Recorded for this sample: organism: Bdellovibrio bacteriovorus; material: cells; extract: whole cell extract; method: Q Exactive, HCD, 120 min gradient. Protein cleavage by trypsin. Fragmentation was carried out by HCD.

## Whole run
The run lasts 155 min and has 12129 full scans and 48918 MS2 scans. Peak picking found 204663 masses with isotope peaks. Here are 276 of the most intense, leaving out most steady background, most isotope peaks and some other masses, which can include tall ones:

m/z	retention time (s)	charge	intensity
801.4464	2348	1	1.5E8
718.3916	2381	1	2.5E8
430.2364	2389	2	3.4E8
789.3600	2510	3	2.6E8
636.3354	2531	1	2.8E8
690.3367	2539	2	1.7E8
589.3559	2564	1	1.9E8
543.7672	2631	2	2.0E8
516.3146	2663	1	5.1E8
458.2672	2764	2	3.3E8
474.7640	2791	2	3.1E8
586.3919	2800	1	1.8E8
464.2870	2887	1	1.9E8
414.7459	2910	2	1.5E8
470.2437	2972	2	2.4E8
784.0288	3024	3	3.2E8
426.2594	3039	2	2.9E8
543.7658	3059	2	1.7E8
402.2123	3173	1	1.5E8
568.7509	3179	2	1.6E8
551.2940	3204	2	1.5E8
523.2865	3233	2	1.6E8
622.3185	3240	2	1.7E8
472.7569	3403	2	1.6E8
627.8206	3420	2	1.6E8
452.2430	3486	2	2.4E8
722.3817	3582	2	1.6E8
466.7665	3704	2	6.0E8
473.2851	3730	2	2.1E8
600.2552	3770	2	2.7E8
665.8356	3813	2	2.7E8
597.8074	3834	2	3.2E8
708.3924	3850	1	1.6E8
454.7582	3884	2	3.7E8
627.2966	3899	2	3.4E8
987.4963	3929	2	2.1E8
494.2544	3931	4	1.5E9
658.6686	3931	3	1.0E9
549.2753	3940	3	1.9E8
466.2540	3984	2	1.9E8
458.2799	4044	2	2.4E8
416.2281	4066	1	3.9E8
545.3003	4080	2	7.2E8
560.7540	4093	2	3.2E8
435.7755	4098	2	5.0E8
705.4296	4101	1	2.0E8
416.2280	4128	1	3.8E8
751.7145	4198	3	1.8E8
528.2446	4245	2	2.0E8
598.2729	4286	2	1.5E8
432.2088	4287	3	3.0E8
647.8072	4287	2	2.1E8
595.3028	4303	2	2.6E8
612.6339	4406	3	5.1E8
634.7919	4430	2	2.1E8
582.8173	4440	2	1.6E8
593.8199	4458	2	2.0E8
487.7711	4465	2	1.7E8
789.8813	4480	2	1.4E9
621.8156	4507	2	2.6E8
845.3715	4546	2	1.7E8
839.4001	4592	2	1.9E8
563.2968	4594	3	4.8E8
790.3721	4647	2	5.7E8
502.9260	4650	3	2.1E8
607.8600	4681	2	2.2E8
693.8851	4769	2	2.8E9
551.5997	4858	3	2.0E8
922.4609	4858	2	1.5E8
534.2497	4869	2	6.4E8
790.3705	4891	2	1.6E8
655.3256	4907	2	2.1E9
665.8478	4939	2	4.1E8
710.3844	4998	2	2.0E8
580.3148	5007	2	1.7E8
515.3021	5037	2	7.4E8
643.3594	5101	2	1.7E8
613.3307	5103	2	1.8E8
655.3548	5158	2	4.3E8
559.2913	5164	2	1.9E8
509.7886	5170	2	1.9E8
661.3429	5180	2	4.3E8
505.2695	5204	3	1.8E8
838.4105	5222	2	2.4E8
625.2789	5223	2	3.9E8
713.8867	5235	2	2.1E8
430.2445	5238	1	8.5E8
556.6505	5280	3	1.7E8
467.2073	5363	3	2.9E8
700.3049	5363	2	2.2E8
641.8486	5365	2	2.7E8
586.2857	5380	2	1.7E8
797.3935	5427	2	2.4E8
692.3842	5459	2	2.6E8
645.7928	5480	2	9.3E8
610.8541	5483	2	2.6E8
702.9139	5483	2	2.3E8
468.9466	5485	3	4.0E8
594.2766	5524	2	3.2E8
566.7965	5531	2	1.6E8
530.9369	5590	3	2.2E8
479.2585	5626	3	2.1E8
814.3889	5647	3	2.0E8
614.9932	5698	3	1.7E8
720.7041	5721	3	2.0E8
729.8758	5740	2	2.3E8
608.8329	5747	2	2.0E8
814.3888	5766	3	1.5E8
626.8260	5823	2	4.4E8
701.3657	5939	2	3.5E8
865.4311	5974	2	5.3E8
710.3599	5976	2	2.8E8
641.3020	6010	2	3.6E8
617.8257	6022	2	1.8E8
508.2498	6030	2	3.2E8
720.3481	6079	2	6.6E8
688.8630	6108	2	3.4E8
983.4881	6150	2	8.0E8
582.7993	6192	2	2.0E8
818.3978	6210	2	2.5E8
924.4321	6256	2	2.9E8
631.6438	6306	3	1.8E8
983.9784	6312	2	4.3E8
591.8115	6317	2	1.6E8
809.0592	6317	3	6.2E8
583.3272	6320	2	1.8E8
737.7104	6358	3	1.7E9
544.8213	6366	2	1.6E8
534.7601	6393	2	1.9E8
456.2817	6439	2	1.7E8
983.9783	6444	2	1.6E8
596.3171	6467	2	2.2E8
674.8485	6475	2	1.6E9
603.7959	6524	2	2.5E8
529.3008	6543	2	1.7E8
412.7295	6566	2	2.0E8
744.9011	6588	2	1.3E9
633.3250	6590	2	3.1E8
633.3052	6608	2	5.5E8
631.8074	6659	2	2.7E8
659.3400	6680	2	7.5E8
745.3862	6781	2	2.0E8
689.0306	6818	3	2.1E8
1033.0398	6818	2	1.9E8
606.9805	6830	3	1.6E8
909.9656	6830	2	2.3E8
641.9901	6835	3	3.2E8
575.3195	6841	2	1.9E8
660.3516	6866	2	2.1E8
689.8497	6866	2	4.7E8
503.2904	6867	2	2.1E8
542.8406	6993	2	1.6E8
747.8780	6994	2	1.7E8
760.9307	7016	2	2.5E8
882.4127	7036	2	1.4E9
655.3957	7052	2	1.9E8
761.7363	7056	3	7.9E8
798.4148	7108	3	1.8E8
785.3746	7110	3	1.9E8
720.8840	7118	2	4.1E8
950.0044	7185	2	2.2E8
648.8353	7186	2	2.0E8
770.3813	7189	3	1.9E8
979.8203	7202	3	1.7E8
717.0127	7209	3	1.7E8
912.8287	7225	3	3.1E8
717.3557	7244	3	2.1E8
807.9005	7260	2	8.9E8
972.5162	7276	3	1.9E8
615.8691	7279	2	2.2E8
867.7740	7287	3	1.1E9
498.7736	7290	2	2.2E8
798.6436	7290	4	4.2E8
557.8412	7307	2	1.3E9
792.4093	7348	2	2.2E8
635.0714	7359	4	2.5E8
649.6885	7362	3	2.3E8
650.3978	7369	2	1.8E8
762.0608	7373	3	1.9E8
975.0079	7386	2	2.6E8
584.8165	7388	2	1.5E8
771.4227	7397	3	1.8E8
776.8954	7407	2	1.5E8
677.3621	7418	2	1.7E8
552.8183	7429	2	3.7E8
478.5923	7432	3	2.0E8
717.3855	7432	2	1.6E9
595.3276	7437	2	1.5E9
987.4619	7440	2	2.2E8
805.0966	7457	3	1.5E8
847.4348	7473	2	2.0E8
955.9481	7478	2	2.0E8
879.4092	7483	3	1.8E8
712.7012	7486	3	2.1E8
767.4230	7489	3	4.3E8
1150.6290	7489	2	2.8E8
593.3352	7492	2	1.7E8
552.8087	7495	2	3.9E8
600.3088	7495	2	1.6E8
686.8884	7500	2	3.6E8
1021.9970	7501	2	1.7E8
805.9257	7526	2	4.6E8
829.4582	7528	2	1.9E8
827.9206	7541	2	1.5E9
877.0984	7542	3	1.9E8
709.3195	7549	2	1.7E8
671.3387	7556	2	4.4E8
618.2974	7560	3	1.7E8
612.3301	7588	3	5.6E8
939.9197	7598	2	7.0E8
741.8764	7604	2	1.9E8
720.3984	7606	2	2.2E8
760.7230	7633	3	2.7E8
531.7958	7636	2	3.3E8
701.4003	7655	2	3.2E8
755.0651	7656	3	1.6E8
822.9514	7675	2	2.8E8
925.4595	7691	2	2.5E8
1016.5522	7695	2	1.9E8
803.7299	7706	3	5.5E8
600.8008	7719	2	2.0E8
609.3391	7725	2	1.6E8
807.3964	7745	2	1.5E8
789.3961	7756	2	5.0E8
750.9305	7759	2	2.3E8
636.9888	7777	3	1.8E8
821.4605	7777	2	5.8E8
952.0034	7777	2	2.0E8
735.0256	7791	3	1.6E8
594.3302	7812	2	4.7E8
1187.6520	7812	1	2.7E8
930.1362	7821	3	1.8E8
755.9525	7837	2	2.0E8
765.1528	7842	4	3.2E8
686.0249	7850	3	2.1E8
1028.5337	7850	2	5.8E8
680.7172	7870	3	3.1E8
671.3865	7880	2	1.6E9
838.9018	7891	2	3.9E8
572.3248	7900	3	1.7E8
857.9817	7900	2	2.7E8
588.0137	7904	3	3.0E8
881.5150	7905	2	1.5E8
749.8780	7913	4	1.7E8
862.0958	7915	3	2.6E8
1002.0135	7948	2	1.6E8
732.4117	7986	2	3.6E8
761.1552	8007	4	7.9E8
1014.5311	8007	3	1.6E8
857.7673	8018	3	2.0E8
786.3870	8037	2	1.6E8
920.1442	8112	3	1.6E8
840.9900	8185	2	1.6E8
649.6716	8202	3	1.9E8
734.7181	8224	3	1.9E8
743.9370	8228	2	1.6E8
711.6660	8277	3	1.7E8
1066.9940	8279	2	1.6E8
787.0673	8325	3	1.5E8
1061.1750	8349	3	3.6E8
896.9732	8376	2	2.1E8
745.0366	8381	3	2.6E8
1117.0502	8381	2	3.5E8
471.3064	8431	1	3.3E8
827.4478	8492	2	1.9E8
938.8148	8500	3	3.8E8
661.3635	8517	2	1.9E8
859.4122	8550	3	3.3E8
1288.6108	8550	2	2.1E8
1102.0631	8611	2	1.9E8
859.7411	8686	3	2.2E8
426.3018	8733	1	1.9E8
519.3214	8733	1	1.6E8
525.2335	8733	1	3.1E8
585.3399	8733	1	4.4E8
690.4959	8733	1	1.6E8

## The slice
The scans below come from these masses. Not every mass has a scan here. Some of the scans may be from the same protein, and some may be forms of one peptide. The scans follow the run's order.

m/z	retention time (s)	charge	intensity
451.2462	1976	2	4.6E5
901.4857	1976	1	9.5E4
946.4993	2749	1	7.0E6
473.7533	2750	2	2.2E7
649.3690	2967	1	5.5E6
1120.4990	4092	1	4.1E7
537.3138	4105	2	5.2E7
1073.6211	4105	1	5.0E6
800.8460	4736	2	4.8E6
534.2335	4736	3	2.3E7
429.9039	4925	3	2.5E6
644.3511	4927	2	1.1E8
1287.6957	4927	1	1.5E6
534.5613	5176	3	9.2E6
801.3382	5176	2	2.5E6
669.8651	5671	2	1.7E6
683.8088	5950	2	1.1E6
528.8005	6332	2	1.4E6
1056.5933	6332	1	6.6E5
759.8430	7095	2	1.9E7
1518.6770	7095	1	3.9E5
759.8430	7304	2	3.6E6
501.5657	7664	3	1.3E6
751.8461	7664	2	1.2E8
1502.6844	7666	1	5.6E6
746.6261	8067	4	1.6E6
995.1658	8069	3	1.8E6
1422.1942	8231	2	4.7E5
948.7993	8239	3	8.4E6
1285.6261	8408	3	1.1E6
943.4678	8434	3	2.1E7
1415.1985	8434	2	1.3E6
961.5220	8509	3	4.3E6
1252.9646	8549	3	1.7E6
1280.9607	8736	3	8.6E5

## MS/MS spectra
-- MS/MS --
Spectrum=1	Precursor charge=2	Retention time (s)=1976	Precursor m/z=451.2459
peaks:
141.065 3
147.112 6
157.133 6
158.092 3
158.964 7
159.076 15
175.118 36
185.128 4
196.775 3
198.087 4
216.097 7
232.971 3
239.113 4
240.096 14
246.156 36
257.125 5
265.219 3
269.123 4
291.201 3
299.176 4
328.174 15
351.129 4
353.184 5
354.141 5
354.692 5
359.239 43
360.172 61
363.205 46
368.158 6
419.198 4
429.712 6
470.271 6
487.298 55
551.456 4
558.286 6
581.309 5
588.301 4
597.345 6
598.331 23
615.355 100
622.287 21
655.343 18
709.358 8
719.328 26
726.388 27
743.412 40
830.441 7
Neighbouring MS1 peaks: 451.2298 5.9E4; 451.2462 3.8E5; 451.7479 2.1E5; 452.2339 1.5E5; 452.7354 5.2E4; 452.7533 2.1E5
Assigned peaks: 141.07 is b2-H2O+; 157.13 is int(LA-CO); 158.09 is y1-NH3+; 159.08 is b2+; 175.12 is y1+; 185.13 is int(LA); 198.09 is int(SQ-H2O); 216.10 is int(SQ); 246.16 is y2+; 257.13 is int(QQ); 269.12 is b3-H2O+; 359.24 is y3+; 470.27 is y4-NH3+; 487.30 is y4+; 598.33 is y5-NH3+; 615.36 is y5+; 709.36 is b7-H2O+; 726.39 is y6-NH3+; 743.41 is y6+; 830.44 is y7+
Proposed peptide: ASQQQLAR, 0.99
From: ATP synthase subunit alpha (atpA, Q6MGM5)

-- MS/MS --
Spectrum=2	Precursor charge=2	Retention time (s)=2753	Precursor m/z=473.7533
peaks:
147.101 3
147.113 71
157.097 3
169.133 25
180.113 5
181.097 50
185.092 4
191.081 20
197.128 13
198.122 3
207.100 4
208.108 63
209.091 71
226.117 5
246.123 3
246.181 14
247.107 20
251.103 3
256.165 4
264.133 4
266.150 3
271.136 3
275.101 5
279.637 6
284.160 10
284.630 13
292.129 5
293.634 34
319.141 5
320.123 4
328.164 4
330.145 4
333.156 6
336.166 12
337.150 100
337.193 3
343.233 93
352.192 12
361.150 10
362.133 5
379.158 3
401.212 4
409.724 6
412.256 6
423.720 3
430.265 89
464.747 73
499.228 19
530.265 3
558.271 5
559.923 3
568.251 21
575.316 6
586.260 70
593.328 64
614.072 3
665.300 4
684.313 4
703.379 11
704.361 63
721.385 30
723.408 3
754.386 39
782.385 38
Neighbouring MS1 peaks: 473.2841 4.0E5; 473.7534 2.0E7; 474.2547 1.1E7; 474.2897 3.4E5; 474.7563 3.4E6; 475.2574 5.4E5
Assigned peaks: 147.11 is y1+; 157.10 is int(SP-CO); 169.13 is int(PV-CO); 185.09 is int(SP); 197.13 is int(PV); 198.12 is a2+; 208.11 is b2-H2O+; 209.09 is b2-NH3+; 226.12 is b2+; 246.18 is y2+; 251.10 is int(YS); 264.13 is int(QY-CO); 266.15 is int(SPV-H2O); 284.16 is int(SPV); 292.13 is int(QY); 336.17 is b3-H2O+; 337.15 is b3-NH3+; 343.23 is y3+; 352.19 is y6-H2O++; 361.15 is int(QYS-H2O); 379.16 is int(QYS); 401.21 is y7-NH3++; 409.72 is y7++; 412.26 is y4-H2O+; 430.27 is y4+; 464.75 is prec-H2O++; 499.23 is b4-H2O+; 575.32 is y5-H2O+; 586.26 is b5-H2O+; 593.33 is y5+; 703.38 is y6-H2O+; 704.36 is y6-NH3+; 721.39 is y6+; 782.39 is b7-H2O+
Proposed peptide: QPQYSPVK, 0.99
From: ATP synthase subunit alpha (atpA, Q6MGM5)

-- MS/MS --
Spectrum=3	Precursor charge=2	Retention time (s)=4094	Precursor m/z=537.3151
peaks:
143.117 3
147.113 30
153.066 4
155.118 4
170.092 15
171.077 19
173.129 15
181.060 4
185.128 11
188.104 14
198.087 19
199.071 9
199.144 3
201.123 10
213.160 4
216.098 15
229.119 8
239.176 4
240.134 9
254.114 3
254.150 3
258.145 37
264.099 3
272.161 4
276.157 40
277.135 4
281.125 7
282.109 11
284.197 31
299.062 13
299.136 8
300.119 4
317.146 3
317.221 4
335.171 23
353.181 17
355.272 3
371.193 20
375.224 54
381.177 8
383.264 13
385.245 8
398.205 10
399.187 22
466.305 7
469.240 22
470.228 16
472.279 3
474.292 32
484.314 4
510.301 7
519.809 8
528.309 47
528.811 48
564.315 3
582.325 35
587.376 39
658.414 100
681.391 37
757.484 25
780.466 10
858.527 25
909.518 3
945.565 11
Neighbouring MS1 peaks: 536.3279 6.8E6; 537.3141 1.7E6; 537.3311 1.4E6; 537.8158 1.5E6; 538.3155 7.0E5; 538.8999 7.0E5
Assigned peaks: 147.11 is y1+; 173.13 is int(TV-CO); 185.13 is int(AL); 188.10 is a2+; 198.09 is b2-H2O+; 199.07 is b2-NH3+; 199.14 is int(VV); 201.12 is int(TV); 213.16 is int(LV); 216.10 is b2+; 229.12 is int(VE); 254.15 is int(TVA-H2O); 258.15 is y2-H2O+; 272.16 is int(TVA); 276.16 is y2+; 284.20 is int(VAL); 299.14 is b3-H2O+; 300.12 is b3-NH3+; 317.15 is b3+; 375.22 is y3+; 383.26 is int(VALV); 385.25 is int(TVAL); 398.21 is b4-H2O+; 399.19 is b4-NH3+; 469.24 is b5-H2O+; 470.23 is b5-NH3+; 474.29 is y4+; 528.31 is prec-H2O++; 528.81 is prec-H2O++ isotope; 582.33 is b6-H2O+; 587.38 is y5+; 658.41 is y6+; 681.39 is b7-H2O+; 757.48 is y7+; 780.47 is b8-H2O+; 858.53 is y8+; 945.57 is y9+
Proposed peptide: QSTVALVVEK, 0.99
From: ATP synthase subunit alpha (atpA, Q6MGM5)

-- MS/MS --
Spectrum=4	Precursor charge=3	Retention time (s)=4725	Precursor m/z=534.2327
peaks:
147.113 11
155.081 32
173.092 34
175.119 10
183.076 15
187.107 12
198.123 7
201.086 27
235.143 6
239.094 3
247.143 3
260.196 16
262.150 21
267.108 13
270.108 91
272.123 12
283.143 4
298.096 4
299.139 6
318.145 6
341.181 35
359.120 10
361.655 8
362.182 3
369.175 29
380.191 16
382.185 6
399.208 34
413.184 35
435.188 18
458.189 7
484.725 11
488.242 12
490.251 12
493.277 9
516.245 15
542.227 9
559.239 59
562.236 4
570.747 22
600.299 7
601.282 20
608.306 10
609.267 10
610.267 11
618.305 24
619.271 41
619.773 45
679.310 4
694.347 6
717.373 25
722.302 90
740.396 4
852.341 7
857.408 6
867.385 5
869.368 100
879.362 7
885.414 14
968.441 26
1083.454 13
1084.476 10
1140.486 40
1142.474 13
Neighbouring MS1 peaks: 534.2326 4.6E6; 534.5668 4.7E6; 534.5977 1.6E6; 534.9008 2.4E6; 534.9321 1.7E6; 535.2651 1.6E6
Assigned peaks: 155.08 is int(PG); 173.09 is a2+; 175.12 is y1+; 183.08 is b2-H2O+; 201.09 is b2+; 247.14 is int(VF); 262.15 is y2+; 270.11 is int(PGD); 272.12 is int(GDV); 298.10 is int(C[Carbamidomethyl]H); 318.15 is int(YPG); 361.66 is y5++; 369.18 is int(PGDV); 382.19 is y3-NH3+; 399.21 is y3+; 413.18 is y10+++; 435.19 is y6++; 484.73 is y7++; 516.25 is int(PGDVF); 559.24 is y4+; 562.24 is y9-NH3++; 570.75 is y9++; 610.27 is y10-H2O++; 619.27 is y10++; 619.77 is y10++ isotope; 679.31 is int(PGDVFY); 722.30 is y5+; 852.34 is y6-NH3+; 869.37 is y6+; 968.44 is y7+; 1140.49 is y9+
Proposed peptide: EAYPGDVFYC[Carbamidomethyl]HSR, 0.99
From: ATP synthase subunit alpha (atpA, Q6MGM5)
Apparently also in the isolation window: HEIIDGGYVQDDIK, charge 3, m/z 534.60; its peaks: 147.11 is y1+; 260.20 is y2+; 267.11 is b2+; 380.19 is b3+; 490.25 is y4+; 493.28 is b4+; 608.31 is b5+; 618.31 is y5+; 717.37 is y6+

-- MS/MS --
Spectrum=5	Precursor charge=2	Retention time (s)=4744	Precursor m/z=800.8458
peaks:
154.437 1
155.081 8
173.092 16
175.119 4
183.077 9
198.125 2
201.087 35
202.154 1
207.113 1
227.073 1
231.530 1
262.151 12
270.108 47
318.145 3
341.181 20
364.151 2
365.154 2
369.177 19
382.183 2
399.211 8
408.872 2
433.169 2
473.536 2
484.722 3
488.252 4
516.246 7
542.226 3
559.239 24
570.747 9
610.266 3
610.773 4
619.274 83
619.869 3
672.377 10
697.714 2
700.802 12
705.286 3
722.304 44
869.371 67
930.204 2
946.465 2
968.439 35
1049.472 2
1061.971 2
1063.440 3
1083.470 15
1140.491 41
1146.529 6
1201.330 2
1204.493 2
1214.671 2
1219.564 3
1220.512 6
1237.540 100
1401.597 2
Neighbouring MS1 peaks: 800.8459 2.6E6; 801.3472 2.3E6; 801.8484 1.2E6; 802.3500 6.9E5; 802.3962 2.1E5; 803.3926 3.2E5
The same neutral mass as scan 4, in a different charge state and at about the same time. The peaks in common include scan 4's y4+, y5+, y6+, y7+, y7++, y9+, y9++ and y10++.
Assigned peaks: 155.08 is int(PG); 173.09 is a2+; 175.12 is y1+; 183.08 is b2-H2O+; 201.09 is b2+; 262.15 is y2+; 270.11 is int(PGD); 318.15 is int(YPG); 364.15 is b3+; 369.18 is int(PGDV); 382.18 is y3-NH3+; 399.21 is y3+; 433.17 is int(YPGD); 484.72 is y7++; 516.25 is int(PGDVF); 559.24 is y4+; 570.75 is y9++; 610.27 is y10-H2O++; 610.77 is y10-H2O++ isotope; 619.27 is y10++; 700.80 is y11++; 722.30 is y5+; 869.37 is y6+; 968.44 is y7+; 1083.47 is y8+; 1140.49 is y9+; 1220.51 is y10-NH3+; 1237.54 is y10+
Proposed peptide: EAYPGDVFYC[Carbamidomethyl]HSR, 0.99
From: ATP synthase subunit alpha (atpA, Q6MGM5)

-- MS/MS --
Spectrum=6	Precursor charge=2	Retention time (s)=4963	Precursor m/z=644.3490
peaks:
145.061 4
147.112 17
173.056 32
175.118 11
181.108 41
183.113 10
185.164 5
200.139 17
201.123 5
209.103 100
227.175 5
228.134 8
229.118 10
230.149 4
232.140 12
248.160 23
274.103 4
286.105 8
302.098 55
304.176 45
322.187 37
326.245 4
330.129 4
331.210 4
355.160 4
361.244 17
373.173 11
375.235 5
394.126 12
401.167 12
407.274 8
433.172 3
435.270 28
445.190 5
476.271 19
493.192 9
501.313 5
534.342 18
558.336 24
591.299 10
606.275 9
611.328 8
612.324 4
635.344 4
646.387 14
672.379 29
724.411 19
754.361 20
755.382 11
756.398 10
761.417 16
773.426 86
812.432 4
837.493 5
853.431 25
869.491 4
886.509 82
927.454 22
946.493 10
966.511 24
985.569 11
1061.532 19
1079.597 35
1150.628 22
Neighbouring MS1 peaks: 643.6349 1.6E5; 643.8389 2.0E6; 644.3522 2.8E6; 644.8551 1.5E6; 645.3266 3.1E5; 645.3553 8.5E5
Assigned peaks: 147.11 is y1+; 181.11 is a2+; 201.12 is int(DL-CO); 209.10 is b2+; 227.18 is int(LI); 229.12 is int(DL); 230.15 is y2-H2O+; 248.16 is y2+; 304.18 is b3-H2O+; 322.19 is b3+; 326.25 is int(LIV); 361.24 is y3+; 394.13 is int(YDD); 407.27 is a4+; 435.27 is b4+; 445.19 is int(DDLT); 476.27 is y4+; 493.19 is int(VYDD); 534.34 is b5+; 591.30 is y5+; 635.34 is prec-H2O++; 754.36 is y6+; 812.43 is b7+; 853.43 is y7+; 927.45 is b8+; 966.51 is y8+; 1079.60 is y9+; 1150.63 is y10+
Proposed peptide: HALIVYDDLTK, 0.99
From: ATP synthase subunit alpha (atpA, Q6MGM5)

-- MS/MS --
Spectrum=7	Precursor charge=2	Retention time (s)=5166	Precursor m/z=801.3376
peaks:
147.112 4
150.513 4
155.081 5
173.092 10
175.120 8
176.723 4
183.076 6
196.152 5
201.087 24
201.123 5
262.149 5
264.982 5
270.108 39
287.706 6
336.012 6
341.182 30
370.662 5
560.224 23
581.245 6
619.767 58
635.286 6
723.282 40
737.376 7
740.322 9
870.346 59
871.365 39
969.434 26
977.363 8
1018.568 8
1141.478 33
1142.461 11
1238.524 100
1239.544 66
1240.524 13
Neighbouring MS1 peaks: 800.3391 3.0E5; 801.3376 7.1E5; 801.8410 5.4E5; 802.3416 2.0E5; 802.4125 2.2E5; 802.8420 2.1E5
Against scan 5, the neutral mass is about 0.98 Da heavier. Recurring here: that scan's b2+. Moved by the same mass: that scan's y4+ to 560.22, y5+ to 723.28, y6+ to 870.35, y7+ to 969.43, y9+ to 1141.48.
Assigned peaks: 155.08 is int(PG); 173.09 is a2+; 183.08 is b2-H2O+; 201.09 is b2+; 270.11 is int(PGD); 560.22 is y4+; 619.77 is y10++; 723.28 is y5+; 870.35 is y6+; 969.43 is y7+; 1141.48 is y9+; 1238.52 is y10+
Proposed peptide: EAYPGDVFYC[Carbamidomethyl]HSR[Deamidated], 0.55; else something unlisted, 0.45
From: ATP synthase subunit alpha (atpA, Q6MGM5), if the peptide is right

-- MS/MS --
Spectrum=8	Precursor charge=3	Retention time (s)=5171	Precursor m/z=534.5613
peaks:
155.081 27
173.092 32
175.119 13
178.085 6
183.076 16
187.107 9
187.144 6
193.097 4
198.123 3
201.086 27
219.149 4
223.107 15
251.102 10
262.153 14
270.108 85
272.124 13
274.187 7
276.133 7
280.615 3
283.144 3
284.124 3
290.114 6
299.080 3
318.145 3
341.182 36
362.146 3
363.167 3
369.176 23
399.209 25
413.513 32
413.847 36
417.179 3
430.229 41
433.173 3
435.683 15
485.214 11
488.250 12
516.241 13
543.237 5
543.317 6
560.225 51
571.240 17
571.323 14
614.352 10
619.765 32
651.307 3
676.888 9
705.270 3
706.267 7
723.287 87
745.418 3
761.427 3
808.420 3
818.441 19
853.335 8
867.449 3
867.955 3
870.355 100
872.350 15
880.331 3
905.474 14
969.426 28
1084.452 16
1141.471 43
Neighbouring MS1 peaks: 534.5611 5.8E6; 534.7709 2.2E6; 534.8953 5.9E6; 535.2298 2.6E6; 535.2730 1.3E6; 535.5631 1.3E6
Assigned peaks: none made
Proposed peptide: not identified

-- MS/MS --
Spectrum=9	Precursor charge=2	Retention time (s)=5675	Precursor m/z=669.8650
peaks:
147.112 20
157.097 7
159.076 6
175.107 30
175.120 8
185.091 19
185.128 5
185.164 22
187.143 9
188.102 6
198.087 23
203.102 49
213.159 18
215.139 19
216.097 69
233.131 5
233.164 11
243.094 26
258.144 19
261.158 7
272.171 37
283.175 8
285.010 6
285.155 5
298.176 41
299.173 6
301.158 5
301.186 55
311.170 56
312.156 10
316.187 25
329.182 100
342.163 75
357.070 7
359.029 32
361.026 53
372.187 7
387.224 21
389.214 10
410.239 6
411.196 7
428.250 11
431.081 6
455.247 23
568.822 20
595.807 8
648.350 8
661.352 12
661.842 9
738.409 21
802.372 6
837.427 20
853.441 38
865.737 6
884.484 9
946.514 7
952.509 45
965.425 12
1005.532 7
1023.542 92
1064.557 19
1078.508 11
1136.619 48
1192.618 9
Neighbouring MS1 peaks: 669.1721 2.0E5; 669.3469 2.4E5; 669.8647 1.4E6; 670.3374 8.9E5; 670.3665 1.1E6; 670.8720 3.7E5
Assigned peaks: 147.11 is y1+; 175.11 is a2+; 185.09 is b2-H2O+; 203.10 is b2+; 258.14 is y2-NH3+; 298.18 is b3-H2O+; 316.19 is b3+; 372.19 is y3-NH3+; 387.22 is b4+; 389.21 is y3+; 568.82 is y10++; 661.35 is prec-NH3++; 837.43 is b8+; 853.44 is y7+; 952.51 is y8+; 1005.53 is y9-H2O+; 1023.54 is y9+; 1064.56 is b10+; 1136.62 is y10+; 1192.62 is b11+
Proposed peptide: TTIAVDTIINQK with a sodium ion in place of a proton (+21.982 Da) (unlocalised), 0.90
From: ATP synthase subunit alpha (atpA, Q6MGM5)

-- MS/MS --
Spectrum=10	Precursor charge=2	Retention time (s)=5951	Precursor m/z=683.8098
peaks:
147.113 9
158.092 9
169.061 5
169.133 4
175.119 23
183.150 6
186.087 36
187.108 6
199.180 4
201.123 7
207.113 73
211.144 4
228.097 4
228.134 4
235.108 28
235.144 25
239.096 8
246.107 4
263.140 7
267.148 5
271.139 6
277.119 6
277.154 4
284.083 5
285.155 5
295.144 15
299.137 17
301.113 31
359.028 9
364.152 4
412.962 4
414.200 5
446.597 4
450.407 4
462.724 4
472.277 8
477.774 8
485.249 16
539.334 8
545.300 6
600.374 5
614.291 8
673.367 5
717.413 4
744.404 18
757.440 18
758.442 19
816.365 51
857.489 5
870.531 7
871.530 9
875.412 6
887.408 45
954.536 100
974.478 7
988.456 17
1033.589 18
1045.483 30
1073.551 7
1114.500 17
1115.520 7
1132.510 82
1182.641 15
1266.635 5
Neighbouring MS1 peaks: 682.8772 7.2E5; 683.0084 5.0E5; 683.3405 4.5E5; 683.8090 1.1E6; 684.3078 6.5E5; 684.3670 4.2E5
Assigned peaks: 158.09 is y1-NH3+; 175.12 is y1+; 207.11 is a2+; 228.10 is int(SGT-H2O); 235.11 is b2+; 246.11 is int(SGT); 364.15 is int(AEY); 485.25 is y3+; 614.29 is y4+; 816.37 is y6+; 887.41 is y7+; 988.46 is y8+; 1045.48 is y9+; 1114.50 is y10-H2O+; 1132.51 is y10+
Proposed peptide: AYSGTAMAEYFR, 0.99
From: ATP synthase subunit alpha (atpA, Q6MGM5)

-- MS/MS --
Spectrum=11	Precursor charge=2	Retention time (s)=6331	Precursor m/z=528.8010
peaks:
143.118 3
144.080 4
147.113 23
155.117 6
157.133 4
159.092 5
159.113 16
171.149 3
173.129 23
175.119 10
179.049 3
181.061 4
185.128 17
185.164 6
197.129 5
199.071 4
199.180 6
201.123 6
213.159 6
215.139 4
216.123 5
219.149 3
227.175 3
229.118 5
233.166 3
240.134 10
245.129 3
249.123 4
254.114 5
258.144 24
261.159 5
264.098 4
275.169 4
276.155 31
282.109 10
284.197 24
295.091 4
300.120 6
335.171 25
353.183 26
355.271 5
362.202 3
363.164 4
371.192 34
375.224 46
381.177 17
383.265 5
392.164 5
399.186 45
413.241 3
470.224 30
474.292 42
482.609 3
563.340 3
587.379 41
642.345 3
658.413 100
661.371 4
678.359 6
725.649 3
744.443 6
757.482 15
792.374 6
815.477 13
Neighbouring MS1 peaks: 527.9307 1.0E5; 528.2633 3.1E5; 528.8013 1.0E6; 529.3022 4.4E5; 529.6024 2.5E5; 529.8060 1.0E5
Compared with scan 3, this peptide measures about 17.03 Da lighter. Shared peaks include scan 3's y1+, y2+, y3+, y4+, y5+, y6+ and y7+. Shifted by that mass: that scan's b2+ to 199.07, b3+ to 300.12.
Assigned peaks: 147.11 is y1+; 157.13 is int(AL-CO); 173.13 is int(TV-CO); 181.06 is b2-H2O+; 185.13 is int(AL); 185.16 is int(LV-CO); 199.07 is b2+; 201.12 is int(TV); 213.16 is int(LV); 229.12 is int(VE); 258.14 is y2-H2O+; 276.16 is y2+; 282.11 is b3-H2O+; 284.20 is int(VAL); 300.12 is b3+; 371.19 is a4+; 375.22 is y3+; 381.18 is b4-H2O+; 383.27 is int(VALV); 399.19 is b4+; 470.22 is b5+; 474.29 is y4+; 587.38 is y5+; 658.41 is y6+; 757.48 is y7+
Proposed peptide: [Gln->pyro-Glu]-QSTVALVVEK, 0.99
From: ATP synthase subunit alpha (atpA, Q6MGM5)

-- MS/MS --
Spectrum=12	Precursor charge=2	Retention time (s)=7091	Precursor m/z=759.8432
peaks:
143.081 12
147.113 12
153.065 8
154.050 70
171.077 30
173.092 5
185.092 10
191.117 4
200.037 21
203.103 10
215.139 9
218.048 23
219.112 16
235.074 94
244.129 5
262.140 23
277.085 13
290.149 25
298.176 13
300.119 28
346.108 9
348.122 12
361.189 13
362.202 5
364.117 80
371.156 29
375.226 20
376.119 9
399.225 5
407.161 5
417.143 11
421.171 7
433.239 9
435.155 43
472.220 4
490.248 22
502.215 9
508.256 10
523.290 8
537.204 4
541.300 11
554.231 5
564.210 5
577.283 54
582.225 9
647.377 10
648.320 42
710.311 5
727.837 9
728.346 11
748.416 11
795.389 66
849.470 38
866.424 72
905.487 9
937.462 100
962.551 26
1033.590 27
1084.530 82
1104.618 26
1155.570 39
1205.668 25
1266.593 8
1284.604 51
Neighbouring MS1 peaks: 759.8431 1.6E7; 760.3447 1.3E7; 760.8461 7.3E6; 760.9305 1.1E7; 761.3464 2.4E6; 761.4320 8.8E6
Assigned peaks: 143.08 is int(AA); 147.11 is y1+; 171.08 is b2-CH4SO+; 191.12 is int(AF-CO); 219.11 is int(AF); 235.07 is b2+; 244.13 is y2-H2O+; 262.14 is y2+; 277.09 is int(M[Oxidation]E); 290.15 is int(AFA); 300.12 is b3-CH4SO+; 346.11 is b3-H2O+; 348.12 is int(M[Oxidation]EA); 361.19 is int(AFAA); 364.12 is b3+; 371.16 is b4-CH4SO+; 375.23 is y3+; 407.16 is a4+; 417.14 is b4-H2O+; 421.17 is int(FASD); 435.16 is b4+; 490.25 is y4+; 554.23 is a5+; 564.21 is b5-H2O+; 577.28 is y5+; 582.23 is b5+; 648.32 is y6+; 795.39 is y7+; 866.42 is y8+; 937.46 is y9+; 1084.53 is y10+; 1155.57 is y11+; 1266.59 is y12-H2O+; 1284.60 is y12+
Proposed peptide: SM[Oxidation]EAFAAFASDLDK, 0.99
From: ATP synthase subunit alpha (atpA, Q6MGM5)

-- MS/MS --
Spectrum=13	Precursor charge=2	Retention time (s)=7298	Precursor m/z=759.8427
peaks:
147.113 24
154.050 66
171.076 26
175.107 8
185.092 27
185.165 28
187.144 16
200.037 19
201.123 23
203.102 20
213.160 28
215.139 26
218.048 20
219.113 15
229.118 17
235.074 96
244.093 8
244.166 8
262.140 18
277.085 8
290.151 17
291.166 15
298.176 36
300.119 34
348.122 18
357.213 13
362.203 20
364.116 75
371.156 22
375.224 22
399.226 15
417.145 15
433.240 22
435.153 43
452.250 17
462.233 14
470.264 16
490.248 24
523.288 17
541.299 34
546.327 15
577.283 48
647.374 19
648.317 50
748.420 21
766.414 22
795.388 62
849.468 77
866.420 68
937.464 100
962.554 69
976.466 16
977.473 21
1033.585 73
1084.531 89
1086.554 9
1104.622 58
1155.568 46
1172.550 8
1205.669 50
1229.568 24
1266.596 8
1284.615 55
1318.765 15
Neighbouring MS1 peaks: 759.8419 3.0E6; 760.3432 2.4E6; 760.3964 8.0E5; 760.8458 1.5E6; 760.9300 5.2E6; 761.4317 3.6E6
The same precursor as scan 12, but 3 min later. Recurring here: that scan's y5+, y6+, y7+, y8+, y9+, y10+, y11+ and y12+.
Assigned peaks: 147.11 is y1+; 171.08 is b2-CH4SO+; 201.12 is int(DL-CO); 219.11 is int(AF); 229.12 is int(DL); 235.07 is b2+; 262.14 is y2+; 277.09 is int(M[Oxidation]E); 290.15 is int(AFA); 300.12 is b3-CH4SO+; 348.12 is int(M[Oxidation]EA); 357.21 is y3-H2O+; 364.12 is b3+; 371.16 is b4-CH4SO+; 375.22 is y3+; 417.15 is b4-H2O+; 435.15 is b4+; 490.25 is y4+; 577.28 is y5+; 648.32 is y6+; 795.39 is y7+; 866.42 is y8+; 937.46 is y9+; 1084.53 is y10+; 1155.57 is y11+; 1266.60 is y12-H2O+; 1284.62 is y12+
Proposed peptide: SM[Oxidation]EAFAAFASDLDK, 0.99
From: ATP synthase subunit alpha (atpA, Q6MGM5)

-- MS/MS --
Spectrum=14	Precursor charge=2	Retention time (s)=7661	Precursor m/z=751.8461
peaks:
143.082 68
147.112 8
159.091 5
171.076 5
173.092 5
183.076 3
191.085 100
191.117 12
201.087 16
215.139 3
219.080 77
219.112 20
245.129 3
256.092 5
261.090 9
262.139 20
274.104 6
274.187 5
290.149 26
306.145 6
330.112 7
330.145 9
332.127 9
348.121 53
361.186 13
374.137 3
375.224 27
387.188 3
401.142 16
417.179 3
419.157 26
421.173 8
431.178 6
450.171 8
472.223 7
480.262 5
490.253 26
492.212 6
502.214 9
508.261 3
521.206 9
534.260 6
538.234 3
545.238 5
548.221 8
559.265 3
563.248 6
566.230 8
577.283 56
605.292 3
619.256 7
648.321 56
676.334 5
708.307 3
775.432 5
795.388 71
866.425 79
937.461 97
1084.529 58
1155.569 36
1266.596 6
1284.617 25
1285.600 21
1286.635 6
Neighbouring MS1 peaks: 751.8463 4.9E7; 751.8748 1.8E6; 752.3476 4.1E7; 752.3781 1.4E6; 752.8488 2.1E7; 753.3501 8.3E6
Against scan 13, this peptide measures about 15.99 Da lighter. The peaks in common include that scan's y5+, y6+, y7+, y8+, y9+, y10+, y11+ and y12+. Shifted by that mass: that scan's b2+ to 219.08, b3+ to 348.12, b4+ to 419.16.
Assigned peaks: 143.08 is int(AA); 147.11 is y1+; 173.09 is int(EA-CO); 183.08 is int(EA-H2O); 191.09 is a2+; 191.12 is int(AF-CO); 201.09 is int(EA); 219.08 is b2+; 219.11 is int(AF); 256.09 is int(ASD-H2O); 261.09 is int(ME); 262.14 is y2+; 274.10 is int(ASD); 290.15 is int(AFA); 306.15 is int(FAS); 330.11 is b3-H2O+; 332.13 is int(MEA); 348.12 is b3+; 361.19 is int(AFAA); 375.22 is y3+; 387.19 is int(ASDL); 419.16 is b4+; 421.17 is int(FASD); 431.18 is int(SDLD); 490.25 is y4+; 534.26 is y10-NH3++; 538.23 is a5+; 548.22 is b5-H2O+; 559.27 is y5-H2O+; 566.23 is b5+; 577.28 is y5+; 619.26 is b6-H2O+; 648.32 is y6+; 708.31 is b7+; 795.39 is y7+; 866.43 is y8+; 937.46 is y9+; 1084.53 is y10+; 1155.57 is y11+; 1266.60 is y12-H2O+; 1284.62 is y12+
Proposed peptide: SMEAFAAFASDLDK, 0.99
From: ATP synthase subunit alpha (atpA, Q6MGM5)

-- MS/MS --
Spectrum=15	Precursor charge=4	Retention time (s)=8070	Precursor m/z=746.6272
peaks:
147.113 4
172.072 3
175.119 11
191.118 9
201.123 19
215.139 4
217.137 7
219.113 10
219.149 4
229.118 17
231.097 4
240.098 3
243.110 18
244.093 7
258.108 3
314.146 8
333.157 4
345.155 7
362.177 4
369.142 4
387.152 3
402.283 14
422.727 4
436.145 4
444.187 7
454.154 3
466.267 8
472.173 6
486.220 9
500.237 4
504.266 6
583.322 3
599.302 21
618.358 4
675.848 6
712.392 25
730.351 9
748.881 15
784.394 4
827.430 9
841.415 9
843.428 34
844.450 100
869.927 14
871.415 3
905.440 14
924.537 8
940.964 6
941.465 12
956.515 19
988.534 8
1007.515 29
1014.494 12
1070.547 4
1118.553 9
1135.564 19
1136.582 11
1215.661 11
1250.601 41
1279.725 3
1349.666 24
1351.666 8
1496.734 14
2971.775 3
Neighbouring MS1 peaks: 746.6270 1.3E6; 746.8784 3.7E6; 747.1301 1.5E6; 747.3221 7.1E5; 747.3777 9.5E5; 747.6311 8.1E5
Assigned peaks: 172.07 is int(GN); 175.12 is y1+; 191.12 is int(FA-CO); 201.12 is a2+; 219.11 is int(FA); 229.12 is b2+; 231.10 is int(ET); 240.10 is int(EQ-H2O); 243.11 is int(AGN); 244.09 is int(DQ); 258.11 is int(EQ); 314.15 is int(AAGN); 333.16 is int(NAF); 369.14 is int(EEQ-H2O); 387.15 is int(EEQ); 402.28 is y3+; 422.73 is y7++; 486.22 is b4+; 500.24 is int(EEQI); 504.27 is y8++; 599.30 is b5+; 618.36 is y5+; 712.39 is b6+; 748.88 is y12++; 784.39 is y13++; 827.43 is y7-NH3+; 841.42 is y14++; 843.43 is b7+; 844.45 is y7+; 869.93 is y15++; 905.44 is y16++; 940.96 is y17++; 941.47 is y17++ isotope; 956.52 is b8+; 1007.52 is y8+; 1014.49 is y18++; 1118.55 is y9-NH3+; 1135.56 is y9+; 1250.60 is y10+; 1349.67 is y11+; 1496.73 is y12+
Proposed peptide: VEEQIIMIFAAGNAFVDQYPETDVKR, 0.99
From: ATP synthase subunit alpha (atpA, Q6MGM5)

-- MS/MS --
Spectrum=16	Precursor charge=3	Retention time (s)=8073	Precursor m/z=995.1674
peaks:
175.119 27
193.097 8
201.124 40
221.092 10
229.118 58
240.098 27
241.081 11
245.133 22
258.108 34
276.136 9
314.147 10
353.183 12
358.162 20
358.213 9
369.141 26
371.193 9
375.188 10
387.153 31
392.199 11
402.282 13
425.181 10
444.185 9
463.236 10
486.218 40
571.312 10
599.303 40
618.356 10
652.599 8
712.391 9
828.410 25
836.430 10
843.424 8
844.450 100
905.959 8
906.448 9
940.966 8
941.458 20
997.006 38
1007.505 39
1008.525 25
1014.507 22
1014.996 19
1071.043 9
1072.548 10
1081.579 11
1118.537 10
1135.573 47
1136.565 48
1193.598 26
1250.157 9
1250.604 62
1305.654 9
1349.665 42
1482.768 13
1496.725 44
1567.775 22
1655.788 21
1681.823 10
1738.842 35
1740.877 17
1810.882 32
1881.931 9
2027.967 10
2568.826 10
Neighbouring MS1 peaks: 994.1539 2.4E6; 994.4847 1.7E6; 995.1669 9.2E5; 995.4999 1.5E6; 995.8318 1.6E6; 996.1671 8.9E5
Same neutral mass as scan 15, at another charge and at about the same time. The peaks in common include scan 15's y7+, y8+, y9+, y10+, y11+, y12+, y17++ and y18++.
Assigned peaks: 175.12 is y1+; 201.12 is a2+; 229.12 is b2+; 240.10 is int(EQ-H2O); 245.13 is int(IM); 258.11 is int(EQ); 314.15 is int(AAGN); 353.18 is int(EQI-H2O); 358.16 is b3+; 369.14 is int(EEQ-H2O); 371.19 is int(EQI); 387.15 is int(EEQ); 392.20 is int(MIF); 402.28 is y3+; 463.24 is int(MIFA); 486.22 is b4+; 571.31 is a5+; 599.30 is b5+; 618.36 is y5+; 712.39 is b6+; 843.42 is b7+; 844.45 is y7+; 940.97 is y17++; 1007.51 is y8+; 1014.51 is y18++; 1071.04 is y19++; 1118.54 is y9-NH3+; 1135.57 is y9+; 1136.57 is y20++; 1250.60 is y10+; 1349.67 is y11+; 1496.73 is y12+; 1567.78 is y13+; 1681.82 is y14+; 1738.84 is y15+; 2027.97 is y18+
Proposed peptide: VEEQIIMIFAAGNAFVDQYPETDVKR, 0.99
From: ATP synthase subunit alpha (atpA, Q6MGM5)

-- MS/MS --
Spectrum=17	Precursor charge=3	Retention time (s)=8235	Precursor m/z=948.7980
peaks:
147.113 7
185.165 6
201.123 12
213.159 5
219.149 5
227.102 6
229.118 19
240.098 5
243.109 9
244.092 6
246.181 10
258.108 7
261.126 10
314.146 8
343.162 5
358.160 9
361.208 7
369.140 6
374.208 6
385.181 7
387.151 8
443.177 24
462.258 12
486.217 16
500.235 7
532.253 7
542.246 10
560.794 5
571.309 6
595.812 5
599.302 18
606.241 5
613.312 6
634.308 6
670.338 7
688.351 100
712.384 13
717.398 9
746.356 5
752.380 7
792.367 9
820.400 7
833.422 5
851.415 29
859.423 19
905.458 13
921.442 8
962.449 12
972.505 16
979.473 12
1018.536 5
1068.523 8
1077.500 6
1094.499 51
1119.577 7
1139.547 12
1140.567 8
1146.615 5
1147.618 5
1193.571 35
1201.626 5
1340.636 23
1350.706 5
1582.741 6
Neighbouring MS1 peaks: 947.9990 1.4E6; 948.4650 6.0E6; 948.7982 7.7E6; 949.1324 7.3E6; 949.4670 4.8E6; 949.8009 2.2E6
Assigned peaks: 147.11 is y1+; 201.12 is a2+; 227.10 is int(PE); 229.12 is b2+; 240.10 is int(EQ-H2O); 243.11 is int(AGN); 244.09 is int(DQ); 246.18 is y2+; 258.11 is int(EQ); 261.13 is int(IM[Oxidation]); 314.15 is int(AAGN); 343.16 is int(VDQ); 358.16 is b3+; 361.21 is y3+; 369.14 is int(EEQ-H2O); 374.21 is int(IIM[Oxidation]); 387.15 is int(EEQ); 443.18 is int(PETD); 462.26 is y4+; 486.22 is b4+; 500.24 is int(EEQI); 542.25 is int(PETDV); 571.31 is a5+; 599.30 is b5+; 670.34 is y6-H2O+; 688.35 is y6+; 712.38 is b6+; 851.42 is y7+; 859.42 is b7+; 962.45 is y8-NH3+; 972.51 is b8+; 979.47 is y8+; 1094.50 is y9+; 1119.58 is b9+; 1193.57 is y10+; 1340.64 is y11+; 1582.74 is y14+
Proposed peptide: VEEQIIM[Oxidation]IFAAGNAFVDQYPETDVK isolated at M+1, 0.99
From: ATP synthase subunit alpha (atpA, Q6MGM5)

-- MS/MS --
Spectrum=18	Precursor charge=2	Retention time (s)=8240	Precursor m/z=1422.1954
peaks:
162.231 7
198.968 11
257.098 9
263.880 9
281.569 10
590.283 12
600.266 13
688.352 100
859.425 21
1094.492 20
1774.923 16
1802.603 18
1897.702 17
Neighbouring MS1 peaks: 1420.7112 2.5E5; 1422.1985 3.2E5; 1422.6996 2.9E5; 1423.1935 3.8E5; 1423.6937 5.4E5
Assigned peaks: 688.35 is y6+; 859.43 is b7+; 1094.49 is y9+
Proposed peptide: VEEQIIM[Oxidation]IFAAGNAFVDQYPETDVK, 0.60; else something unlisted, 0.40
From: ATP synthase subunit alpha (atpA, Q6MGM5), if the peptide is right

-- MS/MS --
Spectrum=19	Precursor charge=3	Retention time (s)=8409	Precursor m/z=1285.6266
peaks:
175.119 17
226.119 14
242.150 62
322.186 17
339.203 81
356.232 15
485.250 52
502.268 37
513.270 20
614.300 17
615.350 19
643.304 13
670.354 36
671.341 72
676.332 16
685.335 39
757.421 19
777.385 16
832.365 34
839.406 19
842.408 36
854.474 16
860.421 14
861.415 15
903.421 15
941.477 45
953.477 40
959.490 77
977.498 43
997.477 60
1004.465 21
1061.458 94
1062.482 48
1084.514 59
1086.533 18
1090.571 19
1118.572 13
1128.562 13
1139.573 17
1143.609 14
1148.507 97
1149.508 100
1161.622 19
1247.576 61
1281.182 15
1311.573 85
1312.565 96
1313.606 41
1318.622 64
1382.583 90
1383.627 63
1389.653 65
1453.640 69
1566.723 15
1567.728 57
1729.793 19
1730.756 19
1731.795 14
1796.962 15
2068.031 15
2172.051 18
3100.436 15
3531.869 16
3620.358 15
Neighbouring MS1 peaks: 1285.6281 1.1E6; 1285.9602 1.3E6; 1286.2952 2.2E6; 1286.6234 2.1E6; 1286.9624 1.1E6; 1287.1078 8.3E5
Against scan 10, the neutral mass is about 2488.25 Da heavier. The peaks in common include that scan's y1+, y3+ and y4+.
Assigned peaks: 175.12 is y1+; 242.15 is int(GAL); 322.19 is y2+; 339.20 is int(PLQ); 485.25 is y3+; 502.27 is int(PLQY); 513.27 is b6+; 614.30 is y4+; 615.35 is int(PLQYL); 670.35 is int(PAPLQY); 676.33 is b7+; 685.34 is y5+; 777.39 is b8+; 832.37 is y6+; 839.41 is y7-CH4SO+; 860.42 is b9-H2O+; 903.42 is y7+; 959.49 is b10-H2O+; 977.50 is b10+; 997.48 is y9-CH4SO+; 1004.47 is y8+; 1061.46 is y9+; 1084.51 is y10-CH4SO+; 1090.57 is b11+; 1143.61 is b12-H2O+; 1148.51 is y10+; 1149.51 is y10+ isotope; 1161.62 is b12+; 1247.58 is y11-CH4SO+; 1311.57 is y11+; 1312.57 is y11+ isotope; 1382.58 is y12+; 1389.65 is y13-CH4SO+; 1453.64 is y13+; 1566.72 is y14+; 1729.79 is y15+
Proposed peptide: AAGALEYTTVIAANASDPAPLQYLAAYSGTAM[Oxidation]AEYFR, 0.99
From: ATP synthase subunit alpha (atpA, Q6MGM5)

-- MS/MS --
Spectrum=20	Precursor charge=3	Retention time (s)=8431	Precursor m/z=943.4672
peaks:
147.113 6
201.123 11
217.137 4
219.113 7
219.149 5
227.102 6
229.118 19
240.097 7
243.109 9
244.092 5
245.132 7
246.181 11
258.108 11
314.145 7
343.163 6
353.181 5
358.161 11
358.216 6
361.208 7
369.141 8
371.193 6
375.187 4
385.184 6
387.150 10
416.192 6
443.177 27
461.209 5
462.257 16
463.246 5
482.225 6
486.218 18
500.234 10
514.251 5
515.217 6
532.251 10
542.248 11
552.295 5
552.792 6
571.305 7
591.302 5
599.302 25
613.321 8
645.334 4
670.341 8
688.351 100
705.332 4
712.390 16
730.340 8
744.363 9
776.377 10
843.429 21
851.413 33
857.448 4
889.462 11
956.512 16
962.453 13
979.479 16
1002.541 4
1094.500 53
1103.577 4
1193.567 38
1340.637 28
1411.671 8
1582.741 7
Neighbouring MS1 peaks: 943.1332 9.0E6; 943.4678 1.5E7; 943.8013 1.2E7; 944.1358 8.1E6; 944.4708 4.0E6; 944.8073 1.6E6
Assigned peaks: 147.11 is y1+; 201.12 is a2+; 217.14 is int(IM-CO); 219.11 is int(FA); 227.10 is int(PE); 229.12 is b2+; 240.10 is int(EQ-H2O); 243.11 is int(AGN); 244.09 is int(DQ); 245.13 is int(IM); 246.18 is y2+; 258.11 is int(EQ); 314.15 is int(AAGN); 343.16 is int(VDQ); 353.18 is int(EQI-H2O); 358.16 is b3+; 358.22 is int(IIM); 361.21 is y3+; 369.14 is int(EEQ-H2O); 371.19 is int(EQI); 387.15 is int(EEQ); 443.18 is int(PETD); 462.26 is y4+; 486.22 is b4+; 500.23 is int(EEQI); 542.25 is int(PETDV); 571.31 is a5+; 591.30 is y5+; 599.30 is b5+; 670.34 is y6-H2O+; 688.35 is y6+; 712.39 is b6+; 843.43 is b7+; 851.41 is y7+; 956.51 is b8+; 962.45 is y8-NH3+; 979.48 is y8+; 1094.50 is y9+; 1103.58 is b9+; 1193.57 is y10+; 1340.64 is y11+; 1411.67 is y12+; 1582.74 is y14+
Proposed peptide: VEEQIIMIFAAGNAFVDQYPETDVK isolated at M+1, 0.99
From: ATP synthase subunit alpha (atpA, Q6MGM5)

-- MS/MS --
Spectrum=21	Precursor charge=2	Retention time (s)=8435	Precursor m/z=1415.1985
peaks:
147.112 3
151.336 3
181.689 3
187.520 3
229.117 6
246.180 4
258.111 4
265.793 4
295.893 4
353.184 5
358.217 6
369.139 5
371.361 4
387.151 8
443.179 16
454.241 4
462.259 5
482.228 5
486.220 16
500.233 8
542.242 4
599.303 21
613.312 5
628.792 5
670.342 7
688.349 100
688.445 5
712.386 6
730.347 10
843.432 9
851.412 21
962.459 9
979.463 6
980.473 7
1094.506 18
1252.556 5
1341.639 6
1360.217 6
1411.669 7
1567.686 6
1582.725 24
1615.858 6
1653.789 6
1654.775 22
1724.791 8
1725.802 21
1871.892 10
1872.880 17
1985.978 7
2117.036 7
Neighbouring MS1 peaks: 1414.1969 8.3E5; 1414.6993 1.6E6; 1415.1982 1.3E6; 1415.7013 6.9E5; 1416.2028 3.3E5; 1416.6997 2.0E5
Assigned peaks: 147.11 is y1+; 229.12 is b2+; 246.18 is y2+; 358.22 is int(IIM); 369.14 is int(EEQ-H2O); 387.15 is int(EEQ); 443.18 is int(PETD); 462.26 is y4+; 486.22 is b4+; 500.23 is int(EEQI); 542.24 is int(PETDV); 599.30 is b5+; 670.34 is y6-H2O+; 688.35 is y6+; 712.39 is b6+; 843.43 is b7+; 851.41 is y7+; 962.46 is y8-NH3+; 979.46 is y8+; 980.47 is y8+ isotope; 1094.51 is y9+; 1411.67 is y12+; 1582.73 is y14+; 1653.79 is y15+; 1724.79 is y16+; 1725.80 is y16+ isotope; 1871.89 is y17+; 1872.88 is y17+ isotope
Proposed peptide: VEEQIIMIFAAGNAFVDQYPETDVK isolated at M+2, 0.98
From: ATP synthase subunit alpha (atpA, Q6MGM5)

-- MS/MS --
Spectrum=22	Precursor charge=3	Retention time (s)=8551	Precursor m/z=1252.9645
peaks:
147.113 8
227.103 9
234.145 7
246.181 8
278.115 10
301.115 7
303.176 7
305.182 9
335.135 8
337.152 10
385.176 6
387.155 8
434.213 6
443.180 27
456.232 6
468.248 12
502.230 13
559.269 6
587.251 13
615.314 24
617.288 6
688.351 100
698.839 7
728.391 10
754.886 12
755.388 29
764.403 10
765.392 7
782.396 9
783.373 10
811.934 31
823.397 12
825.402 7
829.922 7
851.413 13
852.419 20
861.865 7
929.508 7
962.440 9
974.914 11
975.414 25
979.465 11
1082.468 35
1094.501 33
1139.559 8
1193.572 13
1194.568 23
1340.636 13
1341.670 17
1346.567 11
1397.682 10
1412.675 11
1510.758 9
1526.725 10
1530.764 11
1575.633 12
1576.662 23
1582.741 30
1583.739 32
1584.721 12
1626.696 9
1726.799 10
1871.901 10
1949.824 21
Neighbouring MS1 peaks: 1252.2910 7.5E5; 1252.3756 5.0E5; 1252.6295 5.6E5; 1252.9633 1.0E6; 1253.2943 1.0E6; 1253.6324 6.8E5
Assigned peaks: 147.11 is y1+; 227.10 is int(PE); 246.18 is y2+; 337.15 is b3-NH3+; 443.18 is int(PETD); 456.23 is b8-NH3++; 587.25 is b5-NH3+; 688.35 is y6+; 698.84 is b12-NH3++; 754.89 is b13-H2O++; 755.39 is b13-NH3++; 783.37 is b7-NH3+; 851.41 is y7+; 852.42 is y7+ isotope; 962.44 is y8-NH3+; 979.47 is y8+; 1094.50 is y9+; 1193.57 is y10+; 1194.57 is y10+ isotope; 1340.64 is y11+; 1582.74 is y14+; 1583.74 is y14+ isotope
Proposed peptide: QPQYSPVKVEEQIIMIFAAGNAFVDQYPETDVK isolated at M+2, 0.80; else something unlisted, 0.20
From: ATP synthase subunit alpha (atpA, Q6MGM5), if the peptide is right

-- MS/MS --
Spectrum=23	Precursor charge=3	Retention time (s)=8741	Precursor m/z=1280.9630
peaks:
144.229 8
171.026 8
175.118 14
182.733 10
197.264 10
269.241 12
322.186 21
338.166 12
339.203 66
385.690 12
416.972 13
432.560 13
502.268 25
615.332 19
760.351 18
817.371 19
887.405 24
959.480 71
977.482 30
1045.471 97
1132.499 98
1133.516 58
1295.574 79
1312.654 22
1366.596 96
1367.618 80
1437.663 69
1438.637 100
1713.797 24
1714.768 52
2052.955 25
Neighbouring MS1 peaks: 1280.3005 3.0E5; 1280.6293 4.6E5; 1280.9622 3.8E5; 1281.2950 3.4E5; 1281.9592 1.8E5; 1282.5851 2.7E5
Assigned peaks: 175.12 is y1+; 322.19 is y2+; 339.20 is int(PLQ); 502.27 is int(PLQY); 887.41 is y7+; 959.48 is b10-H2O+; 977.48 is b10+; 1045.47 is y9+; 1132.50 is y10+; 1295.57 is y11+; 1366.60 is y12+; 1437.66 is y13+; 1713.80 is y15+
Proposed peptide: AAGALEYTTVIAANASDPAPLQYLAAYSGTAMAEYFR isolated at M+2, 0.85; else something unlisted, 0.15
From: ATP synthase subunit alpha (atpA, Q6MGM5)

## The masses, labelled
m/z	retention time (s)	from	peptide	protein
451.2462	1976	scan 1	ASQQQLAR	atpA
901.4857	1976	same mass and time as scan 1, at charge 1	ASQQQLAR	atpA
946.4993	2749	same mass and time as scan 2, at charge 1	QPQYSPVK	atpA
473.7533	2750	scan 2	QPQYSPVK	atpA
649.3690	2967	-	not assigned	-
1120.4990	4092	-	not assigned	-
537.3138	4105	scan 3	QSTVALVVEK	atpA
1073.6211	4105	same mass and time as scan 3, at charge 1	QSTVALVVEK	atpA
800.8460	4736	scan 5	EAYPGDVFYC[Carbamidomethyl]HSR	atpA
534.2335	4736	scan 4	EAYPGDVFYC[Carbamidomethyl]HSR	atpA
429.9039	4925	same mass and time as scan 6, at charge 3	HALIVYDDLTK	atpA
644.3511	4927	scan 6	HALIVYDDLTK	atpA
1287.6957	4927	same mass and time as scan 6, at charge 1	HALIVYDDLTK	atpA
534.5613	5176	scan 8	not assigned	-
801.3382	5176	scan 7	EAYPGDVFYC[Carbamidomethyl]HSR[Deamidated] (uncertain)	atpA, if the peptide is right
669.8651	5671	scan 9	TTIAVDTIINQK + a sodium ion in place of a proton (+21.982 Da) (site open)	atpA
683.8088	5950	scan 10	AYSGTAMAEYFR	atpA
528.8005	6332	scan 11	[Gln->pyro-Glu]-QSTVALVVEK	atpA
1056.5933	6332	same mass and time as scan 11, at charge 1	[Gln->pyro-Glu]-QSTVALVVEK	atpA
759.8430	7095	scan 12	SM[Oxidation]EAFAAFASDLDK	atpA
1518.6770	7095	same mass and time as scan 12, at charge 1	SM[Oxidation]EAFAAFASDLDK	atpA
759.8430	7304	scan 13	SM[Oxidation]EAFAAFASDLDK	atpA
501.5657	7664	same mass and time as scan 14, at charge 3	SMEAFAAFASDLDK	atpA
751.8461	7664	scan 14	SMEAFAAFASDLDK	atpA
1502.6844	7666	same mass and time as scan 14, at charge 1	SMEAFAAFASDLDK	atpA
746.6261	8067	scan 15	VEEQIIMIFAAGNAFVDQYPETDVKR	atpA
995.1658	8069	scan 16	VEEQIIMIFAAGNAFVDQYPETDVKR	atpA
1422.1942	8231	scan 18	VEEQIIM[Oxidation]IFAAGNAFVDQYPETDVK (uncertain)	atpA, if the peptide is right
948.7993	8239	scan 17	VEEQIIM[Oxidation]IFAAGNAFVDQYPETDVK isolated at M+1	atpA
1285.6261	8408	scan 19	AAGALEYTTVIAANASDPAPLQYLAAYSGTAM[Oxidation]AEYFR	atpA
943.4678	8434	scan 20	VEEQIIMIFAAGNAFVDQYPETDVK isolated at M+1	atpA
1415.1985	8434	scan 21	VEEQIIMIFAAGNAFVDQYPETDVK isolated at M+2	atpA
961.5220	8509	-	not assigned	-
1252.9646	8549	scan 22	QPQYSPVKVEEQIIMIFAAGNAFVDQYPETDVK isolated at M+2 (uncertain)	atpA, if the peptide is right
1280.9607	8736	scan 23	AAGALEYTTVIAANASDPAPLQYLAAYSGTAMAEYFR isolated at M+2	atpA

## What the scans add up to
- Scans 1, 2, 3, 4, 5, 6, 9, 10, 11, 12, 13, 14, 15, 16, 17, 19, 20, 21 and 23: 11 peptides of ATP synthase subunit alpha (atpA, Q6MGM5). These scans cover residues 178-189, 204-213, 216-252, 257-267, 286-298, 393-414 and 424-457 of its 507 residues. Scans 7, 18 and 22 may belong here too.